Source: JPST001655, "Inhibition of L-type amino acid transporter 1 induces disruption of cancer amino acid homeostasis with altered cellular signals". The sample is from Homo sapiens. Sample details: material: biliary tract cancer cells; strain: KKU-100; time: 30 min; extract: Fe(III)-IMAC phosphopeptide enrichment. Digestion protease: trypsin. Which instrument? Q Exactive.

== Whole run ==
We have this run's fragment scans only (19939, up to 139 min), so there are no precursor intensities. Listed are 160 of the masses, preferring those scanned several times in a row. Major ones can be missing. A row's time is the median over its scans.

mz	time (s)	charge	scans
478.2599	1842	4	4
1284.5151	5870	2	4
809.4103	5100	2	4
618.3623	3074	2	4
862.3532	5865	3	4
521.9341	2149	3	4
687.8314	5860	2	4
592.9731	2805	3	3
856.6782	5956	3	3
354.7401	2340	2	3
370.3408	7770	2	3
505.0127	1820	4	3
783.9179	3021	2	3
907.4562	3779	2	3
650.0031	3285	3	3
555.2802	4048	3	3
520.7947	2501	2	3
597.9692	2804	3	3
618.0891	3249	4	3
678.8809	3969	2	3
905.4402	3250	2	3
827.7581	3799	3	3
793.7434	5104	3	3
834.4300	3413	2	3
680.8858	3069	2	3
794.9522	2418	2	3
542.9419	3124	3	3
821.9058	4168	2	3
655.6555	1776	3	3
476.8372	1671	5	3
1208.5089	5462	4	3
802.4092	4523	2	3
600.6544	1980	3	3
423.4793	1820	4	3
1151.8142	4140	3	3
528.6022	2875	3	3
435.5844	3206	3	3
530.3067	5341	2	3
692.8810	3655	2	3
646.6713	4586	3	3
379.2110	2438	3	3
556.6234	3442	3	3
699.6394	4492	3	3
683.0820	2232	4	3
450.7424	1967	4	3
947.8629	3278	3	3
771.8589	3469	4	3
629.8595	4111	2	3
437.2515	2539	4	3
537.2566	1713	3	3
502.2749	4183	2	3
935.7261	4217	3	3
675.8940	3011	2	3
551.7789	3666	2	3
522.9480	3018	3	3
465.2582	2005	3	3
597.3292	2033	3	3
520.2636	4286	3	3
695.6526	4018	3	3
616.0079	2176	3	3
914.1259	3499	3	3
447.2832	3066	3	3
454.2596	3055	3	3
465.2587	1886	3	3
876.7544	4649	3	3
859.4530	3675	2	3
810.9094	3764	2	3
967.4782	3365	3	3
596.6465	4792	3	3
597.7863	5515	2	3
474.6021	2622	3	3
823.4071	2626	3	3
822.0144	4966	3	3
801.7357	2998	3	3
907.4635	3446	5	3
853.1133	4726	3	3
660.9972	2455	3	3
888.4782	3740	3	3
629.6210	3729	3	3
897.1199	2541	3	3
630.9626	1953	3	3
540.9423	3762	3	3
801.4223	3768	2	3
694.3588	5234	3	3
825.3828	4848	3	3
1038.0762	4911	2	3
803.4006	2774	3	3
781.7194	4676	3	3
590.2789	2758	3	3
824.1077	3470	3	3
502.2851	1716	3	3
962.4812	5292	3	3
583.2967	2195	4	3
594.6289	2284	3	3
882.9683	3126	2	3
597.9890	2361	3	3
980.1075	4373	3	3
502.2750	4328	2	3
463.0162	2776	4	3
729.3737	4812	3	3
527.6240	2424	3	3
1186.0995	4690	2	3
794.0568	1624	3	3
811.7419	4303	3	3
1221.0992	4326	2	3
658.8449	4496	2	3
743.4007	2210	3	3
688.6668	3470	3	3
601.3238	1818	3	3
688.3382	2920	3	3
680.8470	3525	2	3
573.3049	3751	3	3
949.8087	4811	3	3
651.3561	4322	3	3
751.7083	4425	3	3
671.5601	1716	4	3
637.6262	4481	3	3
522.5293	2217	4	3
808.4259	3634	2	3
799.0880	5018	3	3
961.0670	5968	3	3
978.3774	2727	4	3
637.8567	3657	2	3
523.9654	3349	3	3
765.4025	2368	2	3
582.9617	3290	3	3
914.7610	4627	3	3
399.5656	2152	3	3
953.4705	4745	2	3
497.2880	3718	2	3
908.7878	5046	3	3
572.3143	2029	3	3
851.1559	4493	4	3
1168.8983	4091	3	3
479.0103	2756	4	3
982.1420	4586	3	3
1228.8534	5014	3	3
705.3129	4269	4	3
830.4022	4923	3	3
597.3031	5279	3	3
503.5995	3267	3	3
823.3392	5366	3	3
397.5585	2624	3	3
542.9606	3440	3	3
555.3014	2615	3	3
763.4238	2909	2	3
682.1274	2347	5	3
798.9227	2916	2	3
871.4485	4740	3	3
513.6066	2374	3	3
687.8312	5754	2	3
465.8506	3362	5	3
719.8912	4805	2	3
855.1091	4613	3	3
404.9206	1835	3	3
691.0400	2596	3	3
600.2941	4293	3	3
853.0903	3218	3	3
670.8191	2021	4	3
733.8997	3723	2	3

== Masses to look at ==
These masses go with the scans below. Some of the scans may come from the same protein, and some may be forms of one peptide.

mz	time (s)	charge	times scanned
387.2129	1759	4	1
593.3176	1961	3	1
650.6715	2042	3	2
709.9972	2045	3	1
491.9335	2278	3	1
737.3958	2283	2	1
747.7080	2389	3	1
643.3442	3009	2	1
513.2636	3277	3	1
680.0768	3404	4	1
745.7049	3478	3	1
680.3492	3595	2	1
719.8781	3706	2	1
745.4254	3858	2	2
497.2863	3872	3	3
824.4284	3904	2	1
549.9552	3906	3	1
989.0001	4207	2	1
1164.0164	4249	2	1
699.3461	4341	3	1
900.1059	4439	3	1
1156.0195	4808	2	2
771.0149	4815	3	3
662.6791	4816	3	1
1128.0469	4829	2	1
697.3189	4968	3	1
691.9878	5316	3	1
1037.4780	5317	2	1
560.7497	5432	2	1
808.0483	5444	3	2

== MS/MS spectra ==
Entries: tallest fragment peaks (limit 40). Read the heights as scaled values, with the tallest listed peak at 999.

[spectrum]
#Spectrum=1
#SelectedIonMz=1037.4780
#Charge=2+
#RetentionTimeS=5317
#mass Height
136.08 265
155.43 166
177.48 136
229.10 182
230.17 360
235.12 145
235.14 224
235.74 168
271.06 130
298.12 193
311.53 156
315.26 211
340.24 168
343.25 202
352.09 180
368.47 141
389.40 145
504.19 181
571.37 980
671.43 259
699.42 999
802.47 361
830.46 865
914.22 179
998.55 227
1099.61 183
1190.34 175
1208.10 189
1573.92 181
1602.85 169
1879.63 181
Peptide call: [TMT6plex]-ILDQMPATPSS[Phospho]PMYVD [fair] or [TMT6plex]-ILDQMPATPS[Phospho]SPMYVD [speculative]
These differ only in where the modification sits.
Source protein: Dual specificity mitogen-activated protein kinase kinase 4 (MAP2K4, P45985)
Peak identities, taking the likeliest candidate: 343.25 [b1+]; 571.37 [b3+]; 699.42 [b4+]; 830.46 [b5+]; 998.55 [b7+]; 315.26 [a1+]; 671.43 [a4+]; 802.47 [a5+]; 229.10 [internal MP]; 352.09 [internal PSS[Phospho]]; 136.08 [Y immonium]; 230.17 [whole tag]

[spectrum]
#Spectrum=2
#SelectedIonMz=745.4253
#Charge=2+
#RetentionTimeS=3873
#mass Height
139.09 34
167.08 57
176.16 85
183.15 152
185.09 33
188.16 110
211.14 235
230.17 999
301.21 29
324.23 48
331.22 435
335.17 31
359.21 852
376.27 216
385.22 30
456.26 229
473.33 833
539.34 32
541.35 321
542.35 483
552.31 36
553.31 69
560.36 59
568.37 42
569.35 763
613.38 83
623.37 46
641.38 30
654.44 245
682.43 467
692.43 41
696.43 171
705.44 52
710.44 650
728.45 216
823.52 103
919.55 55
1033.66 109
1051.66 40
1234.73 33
Peptide call: [TMT6plex]-EPLIPAS[Phospho]PK[TMT6plex] [firm]
Source protein: FH1/FH2 domain-containing protein 1 (FHOD1, Q9Y613)
Peak identities: 376.27 [y1+]; 473.33 [y2+]; 359.21 [b1+]; 456.26 [b2+]; 569.35 [b3+]; 682.43 [b4+]; 542.35 [y3-H3PO4+]; 613.38 [y4-H3PO4+]; 710.44 [y5-H3PO4+]; 823.52 [y6-H3PO4+]; 1033.66 [y8-H3PO4+]; 919.55 [b7-H3PO4+]; 331.22 [a1+]; 541.35 [a3+]; 654.44 [a4+]; 696.43 [p-H3PO4++]; 183.15 [internal PL-CO]; 211.14 [internal PL]; 324.23 [internal PLI]; 230.17 [whole tag]

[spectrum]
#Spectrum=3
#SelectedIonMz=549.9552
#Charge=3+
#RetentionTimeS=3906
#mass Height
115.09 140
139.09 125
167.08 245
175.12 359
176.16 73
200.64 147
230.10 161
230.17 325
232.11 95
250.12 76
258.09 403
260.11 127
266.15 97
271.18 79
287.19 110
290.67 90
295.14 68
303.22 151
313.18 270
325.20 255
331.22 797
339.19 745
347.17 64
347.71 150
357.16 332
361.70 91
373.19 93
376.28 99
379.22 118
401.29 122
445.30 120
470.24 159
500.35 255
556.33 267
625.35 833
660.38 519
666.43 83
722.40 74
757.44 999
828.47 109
Peptide call: [TMT6plex]-TPQS[Phospho]PAPC[Carbamidomethyl]VLLR [firm]
Source protein: FH1/FH2 domain-containing protein 1 (FHOD1, Q9Y613)
Peak identities: 175.12 [y1+]; 401.29 [y3+]; 500.35 [y4+]; 660.38 [y5+]; 757.44 [y6+]; 379.22 [y6++]; 828.47 [y7+]; 331.22 [b1+]; 556.33 [b3+]; 271.18 [y2-NH3+]; 625.35 [b4-H3PO4+]; 722.40 [b5-H3PO4+]; 303.22 [a1+]; 230.10 [internal PC[Carbamidomethyl]-CO]; 232.11 [internal C[Carbamidomethyl]V-CO]; 258.09 [internal PC[Carbamidomethyl]]; 260.11 [internal C[Carbamidomethyl]V]; 266.15 [internal PAP]; 357.16 [internal PC[Carbamidomethyl]V]; 373.19 [internal C[Carbamidomethyl]VL]; 470.24 [internal PC[Carbamidomethyl]VL]; 230.17 [whole tag]

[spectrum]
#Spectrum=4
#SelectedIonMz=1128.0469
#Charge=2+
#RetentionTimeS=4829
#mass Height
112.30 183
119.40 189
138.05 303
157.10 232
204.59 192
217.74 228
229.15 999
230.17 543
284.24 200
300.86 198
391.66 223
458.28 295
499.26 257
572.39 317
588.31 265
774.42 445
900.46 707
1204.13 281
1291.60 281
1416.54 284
Peptide call: [TMT6plex]-SPSSSVGS[Phospho]PPVLYM[Oxidation]QPSPL [good]
Source protein: RNA polymerase I-specific transcription initiation factor RRN3 (RRN3, Q9NYV6)
Peak identities: 229.15 [y2+]; 588.31 [b4+]; 774.42 [b6+]; 1291.60 [b11+]; 900.46 [b8-H3PO4+]; 157.10 [internal VG]; 230.17 [whole tag]

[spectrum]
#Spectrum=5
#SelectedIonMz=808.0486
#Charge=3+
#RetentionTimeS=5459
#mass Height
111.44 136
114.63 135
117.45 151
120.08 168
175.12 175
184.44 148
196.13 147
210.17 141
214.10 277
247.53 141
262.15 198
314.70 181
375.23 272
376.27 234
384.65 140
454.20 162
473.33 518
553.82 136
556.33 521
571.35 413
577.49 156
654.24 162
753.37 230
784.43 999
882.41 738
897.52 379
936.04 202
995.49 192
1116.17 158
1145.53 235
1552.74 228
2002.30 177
Peptide call: [TMT6plex]-SGS[Phospho]IVELIAGGGSSC[Carbamidomethyl]S[Phospho]PVLSR [tentative] or [TMT6plex]-S[Phospho]GSIVELIAGGGSSC[Carbamidomethyl]S[Phospho]PVLSR [speculative] or [TMT6plex]-SGS[Phospho]IVELIAGGGSS[Phospho]C[Carbamidomethyl]SPVLSR [speculative] or [TMT6plex]-SGS[Phospho]IVELIAGGGS[Phospho]SC[Carbamidomethyl]SPVLSR [speculative]
These differ only in where the modification sits.
Source protein: Huntingtin (HTT, P42858), if the peptide is right
Peak identities, taking the likeliest candidate: 175.12 [y1+]; 262.15 [y2+]; 375.23 [y3+]; 571.35 [y5+]; 753.37 [b5+]; 882.41 [b6+]; 995.49 [b7+]; 1145.53 [y12-H3PO4+]; 556.33 [b4-H3PO4+]; 784.43 [b6-H3PO4+]; 897.52 [b7-H3PO4+]

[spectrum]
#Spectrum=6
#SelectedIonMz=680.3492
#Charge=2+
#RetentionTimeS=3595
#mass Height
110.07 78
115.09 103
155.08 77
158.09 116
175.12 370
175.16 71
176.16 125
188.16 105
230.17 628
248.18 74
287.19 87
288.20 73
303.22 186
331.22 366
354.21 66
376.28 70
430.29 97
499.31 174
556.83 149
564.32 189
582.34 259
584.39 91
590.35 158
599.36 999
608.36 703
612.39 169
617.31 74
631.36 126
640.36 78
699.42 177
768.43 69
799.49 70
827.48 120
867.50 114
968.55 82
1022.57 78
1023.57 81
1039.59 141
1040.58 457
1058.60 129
Peptide call: [TMT6plex]-TVS[Phospho]LSQM[Oxidation]LR [good] or [TMT6plex]-TVSLS[Phospho]QM[Oxidation]LR [speculative]
These differ only in where the modification sits.
Source protein: Protein NOXP20 (FAM114A1, Q8IWE2)
Peak identities, taking the likeliest candidate: 175.12 [y1+]; 288.20 [y2+]; 331.22 [b1+]; 430.29 [b2+]; 158.09 [y1-NH3+]; 499.31 [b3-H3PO4+]; 612.39 [b4-H3PO4+]; 699.42 [b5-H3PO4+]; 827.48 [b6-H3PO4+]; 303.22 [a1+]; 631.36 [p-H3PO4++]; 230.17 [whole tag]

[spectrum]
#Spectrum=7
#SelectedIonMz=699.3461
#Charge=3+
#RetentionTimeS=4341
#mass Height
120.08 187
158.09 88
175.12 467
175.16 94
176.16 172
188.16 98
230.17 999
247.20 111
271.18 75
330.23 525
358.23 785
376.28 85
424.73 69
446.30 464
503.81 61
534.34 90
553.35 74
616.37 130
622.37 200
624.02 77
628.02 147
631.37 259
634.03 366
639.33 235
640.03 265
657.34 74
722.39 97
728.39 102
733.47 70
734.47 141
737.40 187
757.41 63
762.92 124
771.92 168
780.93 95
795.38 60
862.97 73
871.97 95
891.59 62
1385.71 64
Peptide call: [TMT6plex]-QPS[Phospho]DSS[Phospho]VDK[TMT6plex]FVLR [tentative] or [TMT6plex]-QPS[Phospho]DS[Phospho]SVDK[TMT6plex]FVLR [speculative] or [TMT6plex]-QPSDS[Phospho]S[Phospho]VDK[TMT6plex]FVLR [speculative]
These differ only in where the modification sits.
Source protein: Huntingtin (HTT, P42858)
Peak identities, taking the likeliest candidate: 175.12 [y1+]; 534.34 [y4+]; 891.59 [y5+]; 446.30 [y5++]; 503.81 [y6++]; 553.35 [y7++]; 358.23 [b1+]; 158.09 [y1-NH3+]; 271.18 [y2-NH3+]; 631.37 [y9-H3PO4++]; 639.33 [b4-H3PO4+]; 330.23 [a1+]; 120.08 [F immonium]; 230.17 [whole tag]

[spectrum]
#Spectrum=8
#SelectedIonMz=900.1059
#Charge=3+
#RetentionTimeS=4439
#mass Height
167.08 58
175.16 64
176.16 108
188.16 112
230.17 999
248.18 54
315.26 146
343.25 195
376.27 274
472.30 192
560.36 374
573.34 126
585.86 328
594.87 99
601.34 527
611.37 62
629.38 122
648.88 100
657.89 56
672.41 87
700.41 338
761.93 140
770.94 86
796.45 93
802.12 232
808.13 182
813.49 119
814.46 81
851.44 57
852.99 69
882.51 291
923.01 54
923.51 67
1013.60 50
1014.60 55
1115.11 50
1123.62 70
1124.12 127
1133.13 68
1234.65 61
Peptide call: [TMT6plex]-IEEVLS[Phospho]PEGS[Phospho]PSK[TMT6plex]S[Phospho]PSK[TMT6plex] [good]
Source protein: Gamma-adducin (ADD3, Q9UEY8)
Peak identities: 376.27 [y1+]; 560.36 [y3+]; 343.25 [b1+]; 472.30 [b2+]; 601.34 [b3+]; 700.41 [b4+]; 813.49 [b5+]; 629.38 [y4-H3PO4+]; 585.86 [y7-H3PO4++]; 882.51 [b6-H3PO4+]; 315.26 [a1+]; 573.34 [a3+]; 672.41 [a4+]; 230.17 [whole tag]

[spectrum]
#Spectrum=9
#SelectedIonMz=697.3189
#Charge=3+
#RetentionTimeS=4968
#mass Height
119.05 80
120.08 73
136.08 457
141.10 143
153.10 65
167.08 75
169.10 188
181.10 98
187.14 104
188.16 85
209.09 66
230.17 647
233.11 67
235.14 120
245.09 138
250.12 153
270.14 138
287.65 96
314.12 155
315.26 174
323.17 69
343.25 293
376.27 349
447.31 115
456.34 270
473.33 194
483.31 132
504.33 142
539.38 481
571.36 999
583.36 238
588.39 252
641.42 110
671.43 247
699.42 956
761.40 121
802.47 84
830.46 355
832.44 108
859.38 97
Peptide call: [TMT6plex]-ILDQMPATPSS[Phospho]PM[Oxidation]YVD [speculative] or [TMT6plex]-ILDQMPAT[Phospho]PSSPM[Oxidation]YVD [speculative] or [TMT6plex]-ILDQMPATPSSPM[Oxidation]Y[Phospho]VD [speculative] or [TMT6plex]-ILDQMPATPS[Phospho]SPM[Oxidation]YVD [speculative]
These differ only in where the modification sits.
Source protein: Dual specificity mitogen-activated protein kinase kinase 4 (MAP2K4, P45985)
Peak identities, taking the likeliest candidate: 233.11 [y2+]; 343.25 [b1+]; 456.34 [b2+]; 571.36 [b3+]; 699.42 [b4+]; 830.46 [b5+]; 315.26 [a1+]; 671.43 [a4+]; 802.47 [a5+]; 141.10 [internal PA-CO]; 169.10 [internal PA]; 245.09 [internal PM[Oxidation]]; 270.14 [internal PAT]; 136.08 [Y immonium]; 230.17 [whole tag]

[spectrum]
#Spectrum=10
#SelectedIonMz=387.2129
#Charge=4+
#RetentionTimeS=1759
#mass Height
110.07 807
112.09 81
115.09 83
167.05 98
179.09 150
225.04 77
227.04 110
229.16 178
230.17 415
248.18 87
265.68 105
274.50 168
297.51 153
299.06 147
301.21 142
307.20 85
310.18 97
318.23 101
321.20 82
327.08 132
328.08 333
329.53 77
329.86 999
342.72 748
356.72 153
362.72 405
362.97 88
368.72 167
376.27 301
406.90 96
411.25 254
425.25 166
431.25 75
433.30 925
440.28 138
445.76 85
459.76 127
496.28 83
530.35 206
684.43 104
Peptide call: [TMT6plex]-ARPSAHS[Phospho]PGK[TMT6plex] [firm]
Source protein: Trinucleotide repeat-containing gene 18 protein (TNRC18, O15417)
Peak identities: 376.27 [y1+]; 433.30 [y2+]; 530.35 [y3+]; 265.68 [y3++]; 301.21 [b1+]; 229.16 [b2++]; 321.20 [b4++]; 356.72 [b5++]; 425.25 [b6++]; 368.72 [y5-H3PO4++]; 496.28 [y8-H3PO4++]; 440.28 [b2-NH3+]; 459.76 [b7-H3PO4++]; 362.72 [p-H3PO4++++]; 110.07 [H immonium]; 112.09 [R-NH3 immonium]; 230.17 [whole tag]; 362.97 [p-H3PO4++++ M+1]

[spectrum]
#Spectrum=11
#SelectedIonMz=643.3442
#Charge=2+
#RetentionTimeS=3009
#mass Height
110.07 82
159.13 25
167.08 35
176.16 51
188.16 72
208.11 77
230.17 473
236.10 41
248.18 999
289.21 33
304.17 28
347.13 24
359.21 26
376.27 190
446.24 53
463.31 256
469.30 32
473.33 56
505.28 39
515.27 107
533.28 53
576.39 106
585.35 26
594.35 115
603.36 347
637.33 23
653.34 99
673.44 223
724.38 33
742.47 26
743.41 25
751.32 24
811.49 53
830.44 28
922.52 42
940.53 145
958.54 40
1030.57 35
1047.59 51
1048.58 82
Peptide call: [TMT6plex]-ESS[Phospho]LPSK[TMT6plex] [fair] or [TMT6plex]-ESSLPS[Phospho]K[TMT6plex] [speculative]
These differ only in where the modification sits.
Source protein: Erlin-1 (ERLIN1, O75477)
Peak identities, taking the likeliest candidate: 376.27 [y1+]; 463.31 [y2+]; 673.44 [y4+]; 359.21 [b1+]; 446.24 [b2+]; 742.47 [y5-H3PO4+]; 515.27 [b3-H3PO4+]; 594.35 [p-H3PO4++]; 230.17 [whole tag]

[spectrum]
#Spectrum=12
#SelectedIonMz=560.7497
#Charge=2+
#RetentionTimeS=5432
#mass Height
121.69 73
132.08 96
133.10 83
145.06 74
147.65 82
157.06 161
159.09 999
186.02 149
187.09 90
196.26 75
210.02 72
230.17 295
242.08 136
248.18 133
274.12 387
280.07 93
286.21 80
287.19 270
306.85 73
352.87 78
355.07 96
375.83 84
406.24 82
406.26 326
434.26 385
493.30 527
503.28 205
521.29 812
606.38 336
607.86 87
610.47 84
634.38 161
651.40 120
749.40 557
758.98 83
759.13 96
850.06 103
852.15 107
Peptide call: unassigned

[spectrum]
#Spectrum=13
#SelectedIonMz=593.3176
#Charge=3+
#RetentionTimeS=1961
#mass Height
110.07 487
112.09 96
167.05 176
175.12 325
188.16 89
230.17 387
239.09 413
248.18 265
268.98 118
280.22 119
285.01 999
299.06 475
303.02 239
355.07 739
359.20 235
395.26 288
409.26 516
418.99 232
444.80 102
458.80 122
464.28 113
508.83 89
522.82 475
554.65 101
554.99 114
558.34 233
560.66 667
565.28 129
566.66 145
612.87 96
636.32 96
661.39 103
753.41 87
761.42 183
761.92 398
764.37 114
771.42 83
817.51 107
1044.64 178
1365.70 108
Peptide call: [TMT6plex]-K[TMT6plex]TEVQAHS[Phospho]PSR [firm]
Source protein: Microtubule-associated protein 2 (MAP2, P11137)
Peak identities: 175.12 [y1+]; 359.20 [y3+]; 817.51 [b3+]; 409.26 [b3++]; 458.80 [b4++]; 1044.64 [b5+]; 522.82 [b5++]; 558.34 [b6++]; 565.28 [y5-H3PO4+]; 636.32 [y6-H3PO4+]; 764.37 [y7-H3PO4+]; 661.39 [b8-H3PO4++]; 560.66 [p-H3PO4+++]; 110.07 [H immonium]; 112.09 [R-NH3 immonium]; 230.17 [whole tag]

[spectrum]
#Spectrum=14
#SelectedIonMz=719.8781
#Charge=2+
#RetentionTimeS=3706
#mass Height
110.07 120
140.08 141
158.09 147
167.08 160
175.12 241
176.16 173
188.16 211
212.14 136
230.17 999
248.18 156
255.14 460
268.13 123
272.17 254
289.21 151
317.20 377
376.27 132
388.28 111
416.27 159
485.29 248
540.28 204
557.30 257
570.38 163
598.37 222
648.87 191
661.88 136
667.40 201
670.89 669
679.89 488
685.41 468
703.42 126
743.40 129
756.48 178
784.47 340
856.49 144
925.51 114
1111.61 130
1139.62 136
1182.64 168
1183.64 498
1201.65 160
Peptide call: [TMT6plex]-SVS[Phospho]ISVPSTPR [firm]
Source protein: RBPJ-interacting and tubulin-associated protein 1 (RITA1, Q96K30)
Peak identities: 175.12 [y1+]; 272.17 [y2+]; 557.30 [y5+]; 743.40 [y7+]; 856.49 [y8+]; 317.20 [b1+]; 416.27 [b2+]; 158.09 [y1-NH3+]; 255.14 [y2-NH3+]; 540.28 [y5-NH3+]; 925.51 [y9-H3PO4+]; 485.29 [b3-H3PO4+]; 598.37 [b4-H3PO4+]; 685.41 [b5-H3PO4+]; 784.47 [b6-H3PO4+]; 289.21 [a1+]; 388.28 [a2+]; 670.89 [p-H3PO4++]; 230.17 [whole tag]

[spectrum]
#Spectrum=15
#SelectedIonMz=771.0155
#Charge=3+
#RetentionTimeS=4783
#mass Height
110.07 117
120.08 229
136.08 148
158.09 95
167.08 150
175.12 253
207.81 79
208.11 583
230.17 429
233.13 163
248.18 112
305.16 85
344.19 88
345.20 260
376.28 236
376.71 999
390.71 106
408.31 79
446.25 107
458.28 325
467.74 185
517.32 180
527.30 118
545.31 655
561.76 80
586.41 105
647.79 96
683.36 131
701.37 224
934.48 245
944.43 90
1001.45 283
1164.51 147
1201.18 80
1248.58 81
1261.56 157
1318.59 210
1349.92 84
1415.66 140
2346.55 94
Peptide call: [TMT6plex]-DLSSS[Phospho]PPGPYGQEMYAFR [fair] or [TMT6plex]-DLSS[Phospho]SPPGPYGQEMYAFR [speculative]
These differ only in where the modification sits.
Source protein: 5'-AMP-activated protein kinase subunit beta-2 (PRKAB2, O43741)
Peak identities, taking the likeliest candidate: 175.12 [y1+]; 944.43 [y7+]; 1001.45 [y8+]; 1164.51 [y9+]; 1261.56 [y10+]; 1318.59 [y11+]; 345.20 [b1+]; 458.28 [b2+]; 545.31 [b3+]; 158.09 [y1-NH3+]; 305.16 [y2-NH3+]; 527.30 [b3-H2O+]; 701.37 [b5-H3PO4+]; 517.32 [a3+]; 120.08 [F immonium]; 136.08 [Y immonium]; 230.17 [whole tag]

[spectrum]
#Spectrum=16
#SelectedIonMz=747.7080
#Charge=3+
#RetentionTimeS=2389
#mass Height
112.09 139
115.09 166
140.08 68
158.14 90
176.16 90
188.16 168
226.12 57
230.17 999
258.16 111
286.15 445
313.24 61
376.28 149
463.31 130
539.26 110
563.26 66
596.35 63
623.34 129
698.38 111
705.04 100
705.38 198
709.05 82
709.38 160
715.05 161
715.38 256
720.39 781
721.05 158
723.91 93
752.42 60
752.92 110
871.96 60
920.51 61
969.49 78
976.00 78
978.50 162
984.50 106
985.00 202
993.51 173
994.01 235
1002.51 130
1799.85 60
Peptide call: [Acetyl]-SRPSS[Phospho]TGPSANK[TMT6plex]PC[Carbamidomethyl]SK[TMT6plex] [tentative] or [Acetyl]-SRPS[Phospho]STGPSANK[TMT6plex]PC[Carbamidomethyl]SK[TMT6plex] [speculative] or [Acetyl]-SRPSST[Phospho]GPSANK[TMT6plex]PC[Carbamidomethyl]SK[TMT6plex] [speculative]
These differ only in where the modification sits.
Source protein: E3 ubiquitin-protein ligase SIAH2 (SIAH2, O43255)
Peak identities, taking the likeliest candidate: 376.28 [y1+]; 463.31 [y2+]; 623.34 [y3+]; 720.39 [y4+]; 596.35 [y6++]; 723.91 [y9++]; 752.42 [y10++]; 286.15 [b2+]; 539.26 [b5-H3PO4+]; 258.16 [a2+]; 715.05 [p-H3PO4+++]; 112.09 [R-NH3 immonium]; 230.17 [whole tag]; 715.38 [p-H3PO4+++ M+1]

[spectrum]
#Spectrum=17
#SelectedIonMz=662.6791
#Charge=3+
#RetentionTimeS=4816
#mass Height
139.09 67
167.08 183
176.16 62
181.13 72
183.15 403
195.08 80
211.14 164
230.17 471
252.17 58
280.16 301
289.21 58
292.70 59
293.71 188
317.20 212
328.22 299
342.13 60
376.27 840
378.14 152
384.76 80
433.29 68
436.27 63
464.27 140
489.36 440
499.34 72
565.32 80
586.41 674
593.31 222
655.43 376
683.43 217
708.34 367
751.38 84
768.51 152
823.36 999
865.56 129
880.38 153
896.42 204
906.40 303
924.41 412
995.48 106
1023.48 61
Peptide call: [TMT6plex]-SFEDDTVPLS[Phospho]PLK[TMT6plex] [firm]
Source protein: Gamma-adducin (ADD3, Q9UEY8)
Peak identities: 376.27 [y1+]; 489.36 [y2+]; 586.41 [y3+]; 293.71 [y3++]; 317.20 [b1+]; 464.27 [b2+]; 593.31 [b3+]; 708.34 [b4+]; 823.36 [b5+]; 924.41 [b6+]; 1023.48 [b7+]; 655.43 [y4-H3PO4+]; 328.22 [y4-H3PO4++]; 768.51 [y5-H3PO4+]; 384.76 [y5-H3PO4++]; 865.56 [y6-H3PO4+]; 433.29 [y6-H3PO4++]; 906.40 [b6-H2O+]; 289.21 [a1+]; 436.27 [a2+]; 565.32 [a3+]; 896.42 [a6+]; 995.48 [a7+]; 183.15 [internal PL-CO]; 211.14 [internal PL]; 378.14 [internal PLS[Phospho]]; 230.17 [whole tag]

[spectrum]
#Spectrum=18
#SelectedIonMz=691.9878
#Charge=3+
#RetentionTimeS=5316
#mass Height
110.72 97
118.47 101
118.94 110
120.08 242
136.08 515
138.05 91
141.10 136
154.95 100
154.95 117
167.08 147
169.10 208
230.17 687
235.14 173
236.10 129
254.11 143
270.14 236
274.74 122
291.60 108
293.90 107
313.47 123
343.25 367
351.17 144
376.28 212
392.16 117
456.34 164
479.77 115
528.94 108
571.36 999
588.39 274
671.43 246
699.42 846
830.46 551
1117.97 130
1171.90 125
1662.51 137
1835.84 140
Peptide call: [TMT6plex]-ILDQMPAT[Phospho]PSSPMYVD [tentative] or [TMT6plex]-ILDQMPATPSS[Phospho]PMYVD [speculative] or [TMT6plex]-ILDQMPATPSSPMY[Phospho]VD [speculative] or [TMT6plex]-ILDQMPATPS[Phospho]SPMYVD [speculative]
These differ only in where the modification sits.
Source protein: Dual specificity mitogen-activated protein kinase kinase 4 (MAP2K4, P45985)
Peak identities, taking the likeliest candidate: 343.25 [b1+]; 456.34 [b2+]; 571.36 [b3+]; 699.42 [b4+]; 830.46 [b5+]; 671.43 [a4+]; 141.10 [internal PA-CO]; 169.10 [internal PA]; 392.16 [internal PMY]; 136.08 [Y immonium]; 230.17 [whole tag]

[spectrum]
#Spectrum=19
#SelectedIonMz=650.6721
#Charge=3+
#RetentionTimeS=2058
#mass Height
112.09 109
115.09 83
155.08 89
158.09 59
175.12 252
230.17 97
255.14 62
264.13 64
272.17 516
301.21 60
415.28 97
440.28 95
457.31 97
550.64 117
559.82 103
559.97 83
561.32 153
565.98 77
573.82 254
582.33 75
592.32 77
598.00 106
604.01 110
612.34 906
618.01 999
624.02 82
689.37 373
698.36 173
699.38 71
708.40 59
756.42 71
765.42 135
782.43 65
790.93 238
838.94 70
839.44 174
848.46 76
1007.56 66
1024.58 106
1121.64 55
Peptide call: [TMT6plex]-ARPGGGGPQRPGPPS[Phospho]PR [firm]
Source protein: Transcription initiation factor TFIID subunit 4 (TAF4, O00268)
Peak identities: 175.12 [y1+]; 272.17 [y2+]; 301.21 [b1+]; 457.31 [b2+]; 1007.56 [b9+]; 582.33 [b10++]; 756.42 [b14++]; 158.09 [y1-NH3+]; 255.14 [y2-NH3+]; 592.32 [y6-H3PO4+]; 689.37 [y7-H3PO4+]; 698.36 [y15-H3PO4++]; 440.28 [b2-NH3+]; 708.40 [b6-NH3+]; 765.42 [b7-NH3+]; 573.82 [b10-NH3++]; 699.38 [b13-NH3++]; 790.93 [b15-H3PO4++]; 618.01 [p-H3PO4+++]; 155.08 [internal PG]; 112.09 [R-NH3 immonium]; 230.17 [whole tag]

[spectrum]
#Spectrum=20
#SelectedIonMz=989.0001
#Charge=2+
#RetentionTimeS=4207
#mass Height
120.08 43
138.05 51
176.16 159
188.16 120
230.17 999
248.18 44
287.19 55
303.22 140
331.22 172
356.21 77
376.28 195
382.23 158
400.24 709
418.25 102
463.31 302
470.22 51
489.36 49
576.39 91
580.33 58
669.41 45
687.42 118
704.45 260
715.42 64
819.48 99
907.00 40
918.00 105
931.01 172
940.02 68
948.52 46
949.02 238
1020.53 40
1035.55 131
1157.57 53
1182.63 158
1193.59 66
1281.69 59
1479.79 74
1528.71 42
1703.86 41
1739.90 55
Peptide call: [TMT6plex]-TS[Phospho]PTVFSEDQLSK[TMT6plex] [fair] or [TMT6plex]-TSPT[Phospho]VFSEDQLSK[TMT6plex] [speculative]
These differ only in where the modification sits.
Source protein: Eomesodermin homolog (EOMES, O95936)
Peak identities, taking the likeliest candidate: 376.28 [y1+]; 463.31 [y2+]; 576.39 [y3+]; 704.45 [y4+]; 819.48 [y5+]; 948.52 [y6+]; 1035.55 [y7+]; 1182.63 [y8+]; 1281.69 [y9+]; 1479.79 [y11+]; 331.22 [b1+]; 687.42 [y4-NH3+]; 400.24 [b2-H3PO4+]; 303.22 [a1+]; 470.22 [a2+]; 940.02 [p-H3PO4++]; 120.08 [F immonium]; 230.17 [whole tag]

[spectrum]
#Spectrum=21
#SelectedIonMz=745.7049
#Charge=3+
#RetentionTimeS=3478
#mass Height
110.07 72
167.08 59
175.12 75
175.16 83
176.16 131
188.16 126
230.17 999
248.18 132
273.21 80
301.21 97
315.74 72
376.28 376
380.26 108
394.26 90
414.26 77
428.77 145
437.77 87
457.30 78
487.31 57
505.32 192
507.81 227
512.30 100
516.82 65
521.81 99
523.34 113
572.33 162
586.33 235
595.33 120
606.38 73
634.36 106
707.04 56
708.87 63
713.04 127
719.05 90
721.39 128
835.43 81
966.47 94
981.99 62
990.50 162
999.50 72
Peptide call: [TMT6plex]-AK[TMT6plex]ES[Phospho]WEMNSEEK[TMT6plex] [firm]
Source protein: Peptidyl-prolyl cis-trans isomerase FKBP4 (FKBP4, Q02790)
Peak identities: 376.28 [y1+]; 505.32 [y2+]; 634.36 [y3+]; 721.39 [y4+]; 835.43 [y5+]; 966.47 [y6+]; 301.21 [b1+]; 394.26 [b3++]; 487.31 [y2-H2O+]; 428.77 [b4-H3PO4++]; 521.81 [b5-H3PO4++]; 586.33 [b6-H3PO4++]; 708.87 [b8-H3PO4++]; 273.21 [a1+]; 713.04 [p-H3PO4+++]; 230.17 [whole tag]

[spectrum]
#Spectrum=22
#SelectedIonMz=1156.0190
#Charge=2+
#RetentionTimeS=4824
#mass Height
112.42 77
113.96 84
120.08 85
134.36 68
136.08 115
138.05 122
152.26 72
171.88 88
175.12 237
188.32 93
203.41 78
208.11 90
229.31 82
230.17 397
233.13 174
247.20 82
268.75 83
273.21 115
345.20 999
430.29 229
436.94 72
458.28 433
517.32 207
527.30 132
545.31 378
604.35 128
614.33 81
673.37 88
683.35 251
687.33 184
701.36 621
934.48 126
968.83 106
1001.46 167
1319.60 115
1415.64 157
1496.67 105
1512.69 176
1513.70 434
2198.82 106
Peptide call: [TMT6plex]-DLSSS[Phospho]PPGPYGQEMYAFR [fair] or [TMT6plex]-DLSS[Phospho]SPPGPYGQEMYAFR [speculative]
These differ only in where the modification sits.
Source protein: 5'-AMP-activated protein kinase subunit beta-2 (PRKAB2, O43741)
Peak identities, taking the likeliest candidate: 175.12 [y1+]; 687.33 [y5+]; 1415.64 [y12+]; 1512.69 [y13+]; 345.20 [b1+]; 458.28 [b2+]; 545.31 [b3+]; 527.30 [b3-H2O+]; 614.33 [b4-H2O+]; 701.36 [b5-H3PO4+]; 430.29 [a2+]; 517.32 [a3+]; 120.08 [F immonium]; 136.08 [Y immonium]; 230.17 [whole tag]

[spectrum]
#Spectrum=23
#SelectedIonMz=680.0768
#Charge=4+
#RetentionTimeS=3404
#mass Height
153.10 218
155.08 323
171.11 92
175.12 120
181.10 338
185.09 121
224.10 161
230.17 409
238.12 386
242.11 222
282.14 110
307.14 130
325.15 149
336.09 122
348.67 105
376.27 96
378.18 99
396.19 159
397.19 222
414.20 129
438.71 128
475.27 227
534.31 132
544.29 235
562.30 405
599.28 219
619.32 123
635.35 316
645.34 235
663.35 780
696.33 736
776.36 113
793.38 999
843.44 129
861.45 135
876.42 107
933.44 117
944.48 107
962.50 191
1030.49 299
Peptide call: [TMT6plex]-SGTSTPTTPGSTAITPGT[Phospho]PPSYSSR [firm]
Source protein: Microtubule-associated protein 2 (MAP2, P11137)
Peak identities: 175.12 [y1+]; 599.28 [y5+]; 696.33 [y6+]; 348.67 [y6++]; 793.38 [y7+]; 397.19 [y7++]; 475.27 [b3+]; 562.30 [b4+]; 663.35 [b5+]; 861.45 [b7+]; 962.50 [b8+]; 776.36 [y7-NH3+]; 876.42 [y8-H3PO4+]; 438.71 [y8-H3PO4++]; 933.44 [y9-H3PO4+]; 1030.49 [y10-H3PO4+]; 544.29 [b4-H2O+]; 645.34 [b5-H2O+]; 843.44 [b7-H2O+]; 944.48 [b8-H2O+]; 534.31 [a4+]; 635.35 [a5+]; 155.08 [internal PG]; 185.09 [internal PS]; 224.10 [internal PGS-H2O]; 242.11 [internal PGS]; 282.14 [internal PPS]; 336.09 [internal PGT[Phospho]]; 414.20 [internal PGSTA]; 230.17 [whole tag]

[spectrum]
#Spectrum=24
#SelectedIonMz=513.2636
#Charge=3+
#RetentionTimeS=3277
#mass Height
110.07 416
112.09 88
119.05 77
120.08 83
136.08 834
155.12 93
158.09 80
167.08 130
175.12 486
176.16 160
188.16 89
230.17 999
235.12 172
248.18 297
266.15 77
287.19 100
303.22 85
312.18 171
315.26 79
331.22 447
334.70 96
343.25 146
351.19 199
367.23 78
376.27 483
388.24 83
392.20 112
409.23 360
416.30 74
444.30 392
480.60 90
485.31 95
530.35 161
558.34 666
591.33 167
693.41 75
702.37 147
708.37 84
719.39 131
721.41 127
Peptide call: [TMT6plex]-TLNYQS[Phospho]LPHR [firm]
Source protein: Ubiquitin carboxyl-terminal hydrolase 54 (USP54, Q70EL1)
Peak identities: 175.12 [y1+]; 312.18 [y2+]; 409.23 [y3+]; 331.22 [b1+]; 444.30 [b2+]; 558.34 [b3+]; 721.41 [b4+]; 158.09 [y1-NH3+]; 392.20 [y3-NH3+]; 591.33 [y5-H3PO4+]; 719.39 [y6-H3PO4+]; 303.22 [a1+]; 416.30 [a2+]; 530.35 [a3+]; 693.41 [a4+]; 235.12 [internal PH]; 110.07 [H immonium]; 112.09 [R-NH3 immonium]; 136.08 [Y immonium]; 230.17 [whole tag]

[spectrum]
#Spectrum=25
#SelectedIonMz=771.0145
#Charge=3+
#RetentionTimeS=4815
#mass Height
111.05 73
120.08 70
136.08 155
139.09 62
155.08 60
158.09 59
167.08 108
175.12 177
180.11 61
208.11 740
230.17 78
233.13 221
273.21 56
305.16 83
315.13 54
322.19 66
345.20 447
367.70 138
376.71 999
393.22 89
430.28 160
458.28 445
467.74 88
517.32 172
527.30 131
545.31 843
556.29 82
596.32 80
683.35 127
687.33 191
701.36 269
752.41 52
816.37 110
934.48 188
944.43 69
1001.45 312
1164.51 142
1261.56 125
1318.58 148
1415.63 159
Peptide call: [TMT6plex]-DLSSS[Phospho]PPGPYGQEMYAFR [fair] or [TMT6plex]-DLSS[Phospho]SPPGPYGQEMYAFR [speculative]
These differ only in where the modification sits.
Source protein: 5'-AMP-activated protein kinase subunit beta-2 (PRKAB2, O43741)
Peak identities, taking the likeliest candidate: 175.12 [y1+]; 322.19 [y2+]; 393.22 [y3+]; 556.29 [y4+]; 687.33 [y5+]; 816.37 [y6+]; 944.43 [y7+]; 1001.45 [y8+]; 1164.51 [y9+]; 1261.56 [y10+]; 1318.58 [y11+]; 1415.63 [y12+]; 345.20 [b1+]; 458.28 [b2+]; 545.31 [b3+]; 158.09 [y1-NH3+]; 305.16 [y2-NH3+]; 527.30 [b3-H2O+]; 701.36 [b5-H3PO4+]; 430.28 [a2+]; 517.32 [a3+]; 155.08 [internal PG]; 315.13 [internal GQE]; 120.08 [F immonium]; 136.08 [Y immonium]; 230.17 [whole tag]

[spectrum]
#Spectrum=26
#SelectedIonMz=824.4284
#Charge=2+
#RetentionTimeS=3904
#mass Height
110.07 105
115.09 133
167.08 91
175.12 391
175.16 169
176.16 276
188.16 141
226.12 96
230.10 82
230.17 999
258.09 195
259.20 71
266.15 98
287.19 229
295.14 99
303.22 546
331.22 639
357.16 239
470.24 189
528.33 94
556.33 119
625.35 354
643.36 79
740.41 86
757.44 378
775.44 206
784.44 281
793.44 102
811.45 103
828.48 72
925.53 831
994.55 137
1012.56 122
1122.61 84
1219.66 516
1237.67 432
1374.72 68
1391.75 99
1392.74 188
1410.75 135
Same neutral mass as scan 3, at another charge and at about the same time. Shared peaks include that scan's b1+, b3+, y1+, y6+ and y7+.
Peptide call: [TMT6plex]-TPQS[Phospho]PAPC[Carbamidomethyl]VLLR [firm]
Source protein: FH1/FH2 domain-containing protein 1 (FHOD1, Q9Y613)
Peak identities: 175.12 [y1+]; 757.44 [y6+]; 828.48 [y7+]; 925.53 [y8+]; 331.22 [b1+]; 556.33 [b3+]; 643.36 [y5-NH3+]; 740.41 [y6-NH3+]; 811.45 [y7-NH3+]; 994.55 [y9-H3PO4+]; 1122.61 [y10-H3PO4+]; 1219.66 [y11-H3PO4+]; 625.35 [b4-H3PO4+]; 793.44 [b6-H3PO4+]; 303.22 [a1+]; 528.33 [a3+]; 775.44 [p-H3PO4++]; 226.12 [internal PQ]; 230.10 [internal PC[Carbamidomethyl]-CO]; 258.09 [internal PC[Carbamidomethyl]]; 266.15 [internal PAP]; 357.16 [internal PC[Carbamidomethyl]V]; 470.24 [internal PC[Carbamidomethyl]VL]; 230.17 [whole tag]

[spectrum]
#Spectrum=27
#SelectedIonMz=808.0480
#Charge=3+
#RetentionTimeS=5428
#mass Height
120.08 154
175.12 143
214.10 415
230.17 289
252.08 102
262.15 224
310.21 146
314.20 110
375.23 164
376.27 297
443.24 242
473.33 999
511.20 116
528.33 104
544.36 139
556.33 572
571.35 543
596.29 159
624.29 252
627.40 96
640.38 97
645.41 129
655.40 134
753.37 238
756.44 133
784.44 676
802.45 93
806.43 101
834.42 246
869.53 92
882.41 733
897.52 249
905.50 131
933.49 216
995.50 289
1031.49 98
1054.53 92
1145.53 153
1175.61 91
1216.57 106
Peptide call: [TMT6plex]-SGS[Phospho]IVELIAGGGSSC[Carbamidomethyl]S[Phospho]PVLSR [fair] or [TMT6plex]-S[Phospho]GSIVELIAGGGSSC[Carbamidomethyl]S[Phospho]PVLSR [speculative]
These differ only in where the modification sits.
Source protein: Huntingtin (HTT, P42858)
Peak identities, taking the likeliest candidate: 175.12 [y1+]; 262.15 [y2+]; 375.23 [y3+]; 571.35 [y5+]; 753.37 [b5+]; 882.41 [b6+]; 995.50 [b7+]; 640.38 [y6-H3PO4+]; 1031.49 [y10-H3PO4+]; 1145.53 [y12-H3PO4+]; 1216.57 [y13-H3PO4+]; 443.24 [b3-H3PO4+]; 556.33 [b4-H3PO4+]; 655.40 [b5-H3PO4+]; 784.44 [b6-H3PO4+]; 897.52 [b7-H3PO4+]; 310.21 [internal PVL]; 230.17 [whole tag]

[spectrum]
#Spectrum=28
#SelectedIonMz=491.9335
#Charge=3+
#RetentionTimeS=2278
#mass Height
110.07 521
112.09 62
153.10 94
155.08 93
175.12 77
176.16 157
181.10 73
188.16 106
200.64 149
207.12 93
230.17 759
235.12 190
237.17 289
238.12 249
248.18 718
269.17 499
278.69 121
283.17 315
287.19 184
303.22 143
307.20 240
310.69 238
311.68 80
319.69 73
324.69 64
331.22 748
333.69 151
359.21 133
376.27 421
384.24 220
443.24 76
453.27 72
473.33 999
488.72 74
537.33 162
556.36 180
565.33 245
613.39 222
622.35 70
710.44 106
Peptide call: [TMT6plex]-TPHTPGT[Phospho]PK[TMT6plex] [firm]
Source protein: Microtubule-associated protein 2 (MAP2, P11137)
Peak identities: 376.27 [y1+]; 473.33 [y2+]; 237.17 [y2++]; 331.22 [b1+]; 565.33 [b3+]; 283.17 [b3++]; 333.69 [b4++]; 556.36 [y3-H3PO4+]; 278.69 [y3-H3PO4++]; 613.39 [y4-H3PO4+]; 307.20 [y4-H3PO4++]; 710.44 [y5-H3PO4+]; 324.69 [b4-H2O++]; 303.22 [a1+]; 537.33 [a3+]; 155.08 [internal PG]; 207.12 [internal PH-CO]; 235.12 [internal PH]; 110.07 [H immonium]; 230.17 [whole tag]

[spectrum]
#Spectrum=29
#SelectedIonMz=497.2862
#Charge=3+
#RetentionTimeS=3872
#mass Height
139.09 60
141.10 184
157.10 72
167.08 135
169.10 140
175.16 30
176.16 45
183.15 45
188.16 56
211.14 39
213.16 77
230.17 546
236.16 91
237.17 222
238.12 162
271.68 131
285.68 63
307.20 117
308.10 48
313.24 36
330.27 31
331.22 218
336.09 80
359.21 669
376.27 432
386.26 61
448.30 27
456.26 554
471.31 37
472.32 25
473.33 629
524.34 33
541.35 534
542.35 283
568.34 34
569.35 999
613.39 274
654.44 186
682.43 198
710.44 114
Same neutral mass as scan 2, in a different charge state and at about the same time. Recurring here: that scan's b1+, b2+, b3+, b4+, y1+ and y2+.
Peptide call: [TMT6plex]-EPLIPAS[Phospho]PK[TMT6plex] [firm]
Source protein: FH1/FH2 domain-containing protein 1 (FHOD1, Q9Y613)
Peak identities: 376.27 [y1+]; 473.33 [y2+]; 237.17 [y2++]; 359.21 [b1+]; 456.26 [b2+]; 569.35 [b3+]; 682.43 [b4+]; 542.35 [y3-H3PO4+]; 271.68 [y3-H3PO4++]; 613.39 [y4-H3PO4+]; 307.20 [y4-H3PO4++]; 710.44 [y5-H3PO4+]; 331.22 [a1+]; 541.35 [a3+]; 654.44 [a4+]; 141.10 [internal PA-CO]; 169.10 [internal PA]; 183.15 [internal PL-CO]; 211.14 [internal PL]; 336.09 [internal PAS[Phospho]]; 230.17 [whole tag]

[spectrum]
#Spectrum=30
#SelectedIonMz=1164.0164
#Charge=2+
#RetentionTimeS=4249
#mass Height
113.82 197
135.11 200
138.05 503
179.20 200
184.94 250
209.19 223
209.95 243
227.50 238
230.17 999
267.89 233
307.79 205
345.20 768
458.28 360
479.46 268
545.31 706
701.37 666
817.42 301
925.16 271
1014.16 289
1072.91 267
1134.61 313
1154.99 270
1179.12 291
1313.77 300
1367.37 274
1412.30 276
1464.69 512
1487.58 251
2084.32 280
Peptide call: [TMT6plex]-DLSSS[Phospho]PPGPYGQEM[Oxidation]YAFR [tentative] or [TMT6plex]-DLSS[Phospho]SPPGPYGQEM[Oxidation]YAFR [speculative]
These differ only in where the modification sits.
Source protein: 5'-AMP-activated protein kinase subunit beta-2 (PRKAB2, O43741), if the peptide is right
Peak identities, taking the likeliest candidate: 345.20 [b1+]; 458.28 [b2+]; 545.31 [b3+]; 1464.69 [y13-CH4SO+]; 701.37 [b5-H3PO4+]; 1154.99 [p-H2O++]; 230.17 [whole tag]

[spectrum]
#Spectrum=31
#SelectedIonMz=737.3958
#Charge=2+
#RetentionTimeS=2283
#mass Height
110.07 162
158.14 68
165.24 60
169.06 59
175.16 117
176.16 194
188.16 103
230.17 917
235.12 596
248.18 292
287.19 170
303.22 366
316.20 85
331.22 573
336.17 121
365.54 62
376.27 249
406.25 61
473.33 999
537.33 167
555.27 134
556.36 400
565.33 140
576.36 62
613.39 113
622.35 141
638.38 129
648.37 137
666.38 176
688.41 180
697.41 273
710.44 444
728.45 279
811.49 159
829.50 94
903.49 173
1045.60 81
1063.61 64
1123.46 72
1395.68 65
Same neutral mass as scan 28, at another charge and at about the same time. Shared peaks include that scan's b1+, b3+, y1+ and y2+.
Peptide call: [TMT6plex]-TPHTPGT[Phospho]PK[TMT6plex] [firm]
Source protein: Microtubule-associated protein 2 (MAP2, P11137)
Peak identities: 376.27 [y1+]; 473.33 [y2+]; 331.22 [b1+]; 565.33 [b3+]; 666.38 [b4+]; 556.36 [y3-H3PO4+]; 613.39 [y4-H3PO4+]; 710.44 [y5-H3PO4+]; 811.49 [y6-H3PO4+]; 406.25 [y6-H3PO4++]; 1045.60 [y8-H3PO4+]; 648.37 [b4-H2O+]; 903.49 [b7-H3PO4+]; 303.22 [a1+]; 537.33 [a3+]; 638.38 [a4+]; 688.41 [p-H3PO4++]; 235.12 [internal PH]; 336.17 [internal PHT]; 110.07 [H immonium]; 230.17 [whole tag]

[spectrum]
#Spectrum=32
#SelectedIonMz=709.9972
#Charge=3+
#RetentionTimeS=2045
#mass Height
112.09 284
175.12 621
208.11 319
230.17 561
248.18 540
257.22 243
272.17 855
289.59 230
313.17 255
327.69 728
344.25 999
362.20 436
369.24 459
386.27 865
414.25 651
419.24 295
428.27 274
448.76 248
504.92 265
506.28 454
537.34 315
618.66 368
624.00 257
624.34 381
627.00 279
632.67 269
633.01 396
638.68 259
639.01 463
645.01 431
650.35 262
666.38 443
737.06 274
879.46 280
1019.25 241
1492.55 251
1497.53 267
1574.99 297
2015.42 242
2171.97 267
Peptide call: [TMT6plex]-RPAEATSS[Phospho]PTS[Phospho]PERPR [tentative] or [TMT6plex]-RPAEAT[Phospho]SSPTS[Phospho]PERPR [speculative]
These differ only in where the modification sits.
Source protein: Multiple myeloma tumor-associated protein 2 (MMTAG2, Q9BU76), if the peptide is right
Peak identities, taking the likeliest candidate: 175.12 [y1+]; 272.17 [y2+]; 428.27 [y3+]; 327.69 [y5++]; 386.27 [b1+]; 362.20 [y6-H3PO4++]; 537.34 [b3-NH3+]; 666.38 [b4-NH3+]; 419.24 [b6-H2O++]; 506.28 [b8-H3PO4++]; 112.09 [R-NH3 immonium]; 230.17 [whole tag]

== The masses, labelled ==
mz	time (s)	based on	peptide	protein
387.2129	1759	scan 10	[TMT6plex]-ARPSAHS[Phospho]PGK[TMT6plex]	TNRC18
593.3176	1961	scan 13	[TMT6plex]-K[TMT6plex]TEVQAHS[Phospho]PSR	MAP2
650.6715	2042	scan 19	[TMT6plex]-ARPGGGGPQRPGPPS[Phospho]PR	TAF4
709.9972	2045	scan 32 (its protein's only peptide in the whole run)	[TMT6plex]-RPAEATSS[Phospho]PTS[Phospho]PERPR (only a guess)	MMTAG2, if the peptide is right (rests on one peptide)
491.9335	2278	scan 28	[TMT6plex]-TPHTPGT[Phospho]PK[TMT6plex]	MAP2
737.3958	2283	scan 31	[TMT6plex]-TPHTPGT[Phospho]PK[TMT6plex]	MAP2
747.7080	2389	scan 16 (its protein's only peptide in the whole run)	[Acetyl]-SRPSS[Phospho]TGPSANK[TMT6plex]PC[Carbamidomethyl]SK[TMT6plex] (site uncertain)	SIAH2 (rests on one peptide)
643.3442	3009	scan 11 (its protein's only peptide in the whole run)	[TMT6plex]-ESS[Phospho]LPSK[TMT6plex] (site uncertain)	ERLIN1 (rests on one peptide)
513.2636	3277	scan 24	[TMT6plex]-TLNYQS[Phospho]LPHR	USP54
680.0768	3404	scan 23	[TMT6plex]-SGTSTPTTPGSTAITPGT[Phospho]PPSYSSR	MAP2
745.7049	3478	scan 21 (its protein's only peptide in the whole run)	[TMT6plex]-AK[TMT6plex]ES[Phospho]WEMNSEEK[TMT6plex]	FKBP4 (rests on one peptide)
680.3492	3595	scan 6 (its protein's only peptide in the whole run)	[TMT6plex]-TVS[Phospho]LSQM[Oxidation]LR (site uncertain)	FAM114A1 (rests on one peptide)
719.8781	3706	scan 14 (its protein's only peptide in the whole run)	[TMT6plex]-SVS[Phospho]ISVPSTPR	RITA1 (rests on one peptide)
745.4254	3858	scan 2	[TMT6plex]-EPLIPAS[Phospho]PK[TMT6plex]	FHOD1
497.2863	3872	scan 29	[TMT6plex]-EPLIPAS[Phospho]PK[TMT6plex]	FHOD1
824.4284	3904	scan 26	[TMT6plex]-TPQS[Phospho]PAPC[Carbamidomethyl]VLLR	FHOD1
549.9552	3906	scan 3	[TMT6plex]-TPQS[Phospho]PAPC[Carbamidomethyl]VLLR	FHOD1
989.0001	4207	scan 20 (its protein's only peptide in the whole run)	[TMT6plex]-TS[Phospho]PTVFSEDQLSK[TMT6plex] (site uncertain)	EOMES (rests on one peptide)
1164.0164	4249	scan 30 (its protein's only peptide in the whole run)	[TMT6plex]-DLSSS[Phospho]PPGPYGQEM[Oxidation]YAFR (only a guess)	PRKAB2, if the peptide is right (rests on one peptide)
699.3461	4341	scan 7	[TMT6plex]-QPS[Phospho]DSS[Phospho]VDK[TMT6plex]FVLR (site uncertain)	HTT
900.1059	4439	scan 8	[TMT6plex]-IEEVLS[Phospho]PEGS[Phospho]PSK[TMT6plex]S[Phospho]PSK[TMT6plex]	ADD3
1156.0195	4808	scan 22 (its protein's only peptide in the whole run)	[TMT6plex]-DLSSS[Phospho]PPGPYGQEMYAFR (site uncertain)	PRKAB2 (rests on one peptide)
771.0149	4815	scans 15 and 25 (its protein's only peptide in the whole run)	[TMT6plex]-DLSSS[Phospho]PPGPYGQEMYAFR (site uncertain)	PRKAB2 (rests on one peptide)
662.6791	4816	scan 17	[TMT6plex]-SFEDDTVPLS[Phospho]PLK[TMT6plex]	ADD3
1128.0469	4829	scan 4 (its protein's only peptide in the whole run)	[TMT6plex]-SPSSSVGS[Phospho]PPVLYM[Oxidation]QPSPL	RRN3 (rests on one peptide)
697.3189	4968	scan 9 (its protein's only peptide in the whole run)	[TMT6plex]-ILDQMPATPSS[Phospho]PM[Oxidation]YVD (site uncertain)	MAP2K4 (rests on one peptide)
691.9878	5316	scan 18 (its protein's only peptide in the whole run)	[TMT6plex]-ILDQMPAT[Phospho]PSSPMYVD (site uncertain)	MAP2K4 (rests on one peptide)
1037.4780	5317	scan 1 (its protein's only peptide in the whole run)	[TMT6plex]-ILDQMPATPSS[Phospho]PMYVD (site uncertain)	MAP2K4 (rests on one peptide)
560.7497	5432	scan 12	no label	-
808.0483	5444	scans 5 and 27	[TMT6plex]-SGS[Phospho]IVELIAGGGSSC[Carbamidomethyl]S[Phospho]PVLSR (site uncertain)	HTT

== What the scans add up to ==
- Scans 2, 3, 26 and 29: 2 peptides of FH1/FH2 domain-containing protein 1 (FHOD1, Q9Y613). These scans cover residues 495-506 and 517-525 of its 1164 residues.
- Scans 7 and 27: 2 peptides of Huntingtin (HTT, P42858). These scans cover residues 417-437 and 638-650 of its 3142 residues. Scan 5 may belong here too.
- Scans 8 and 17: 2 peptides of Gamma-adducin (ADD3, Q9UEY8). These scans cover residues 414-426 and 668-684 of its 706 residues.
- Scans 13, 23, 28 and 31: 3 peptides of Microtubule-associated protein 2 (MAP2, P11137). These scans cover residues 1473-1483, 1588-1612 and 1625-1633 of its 1827 residues.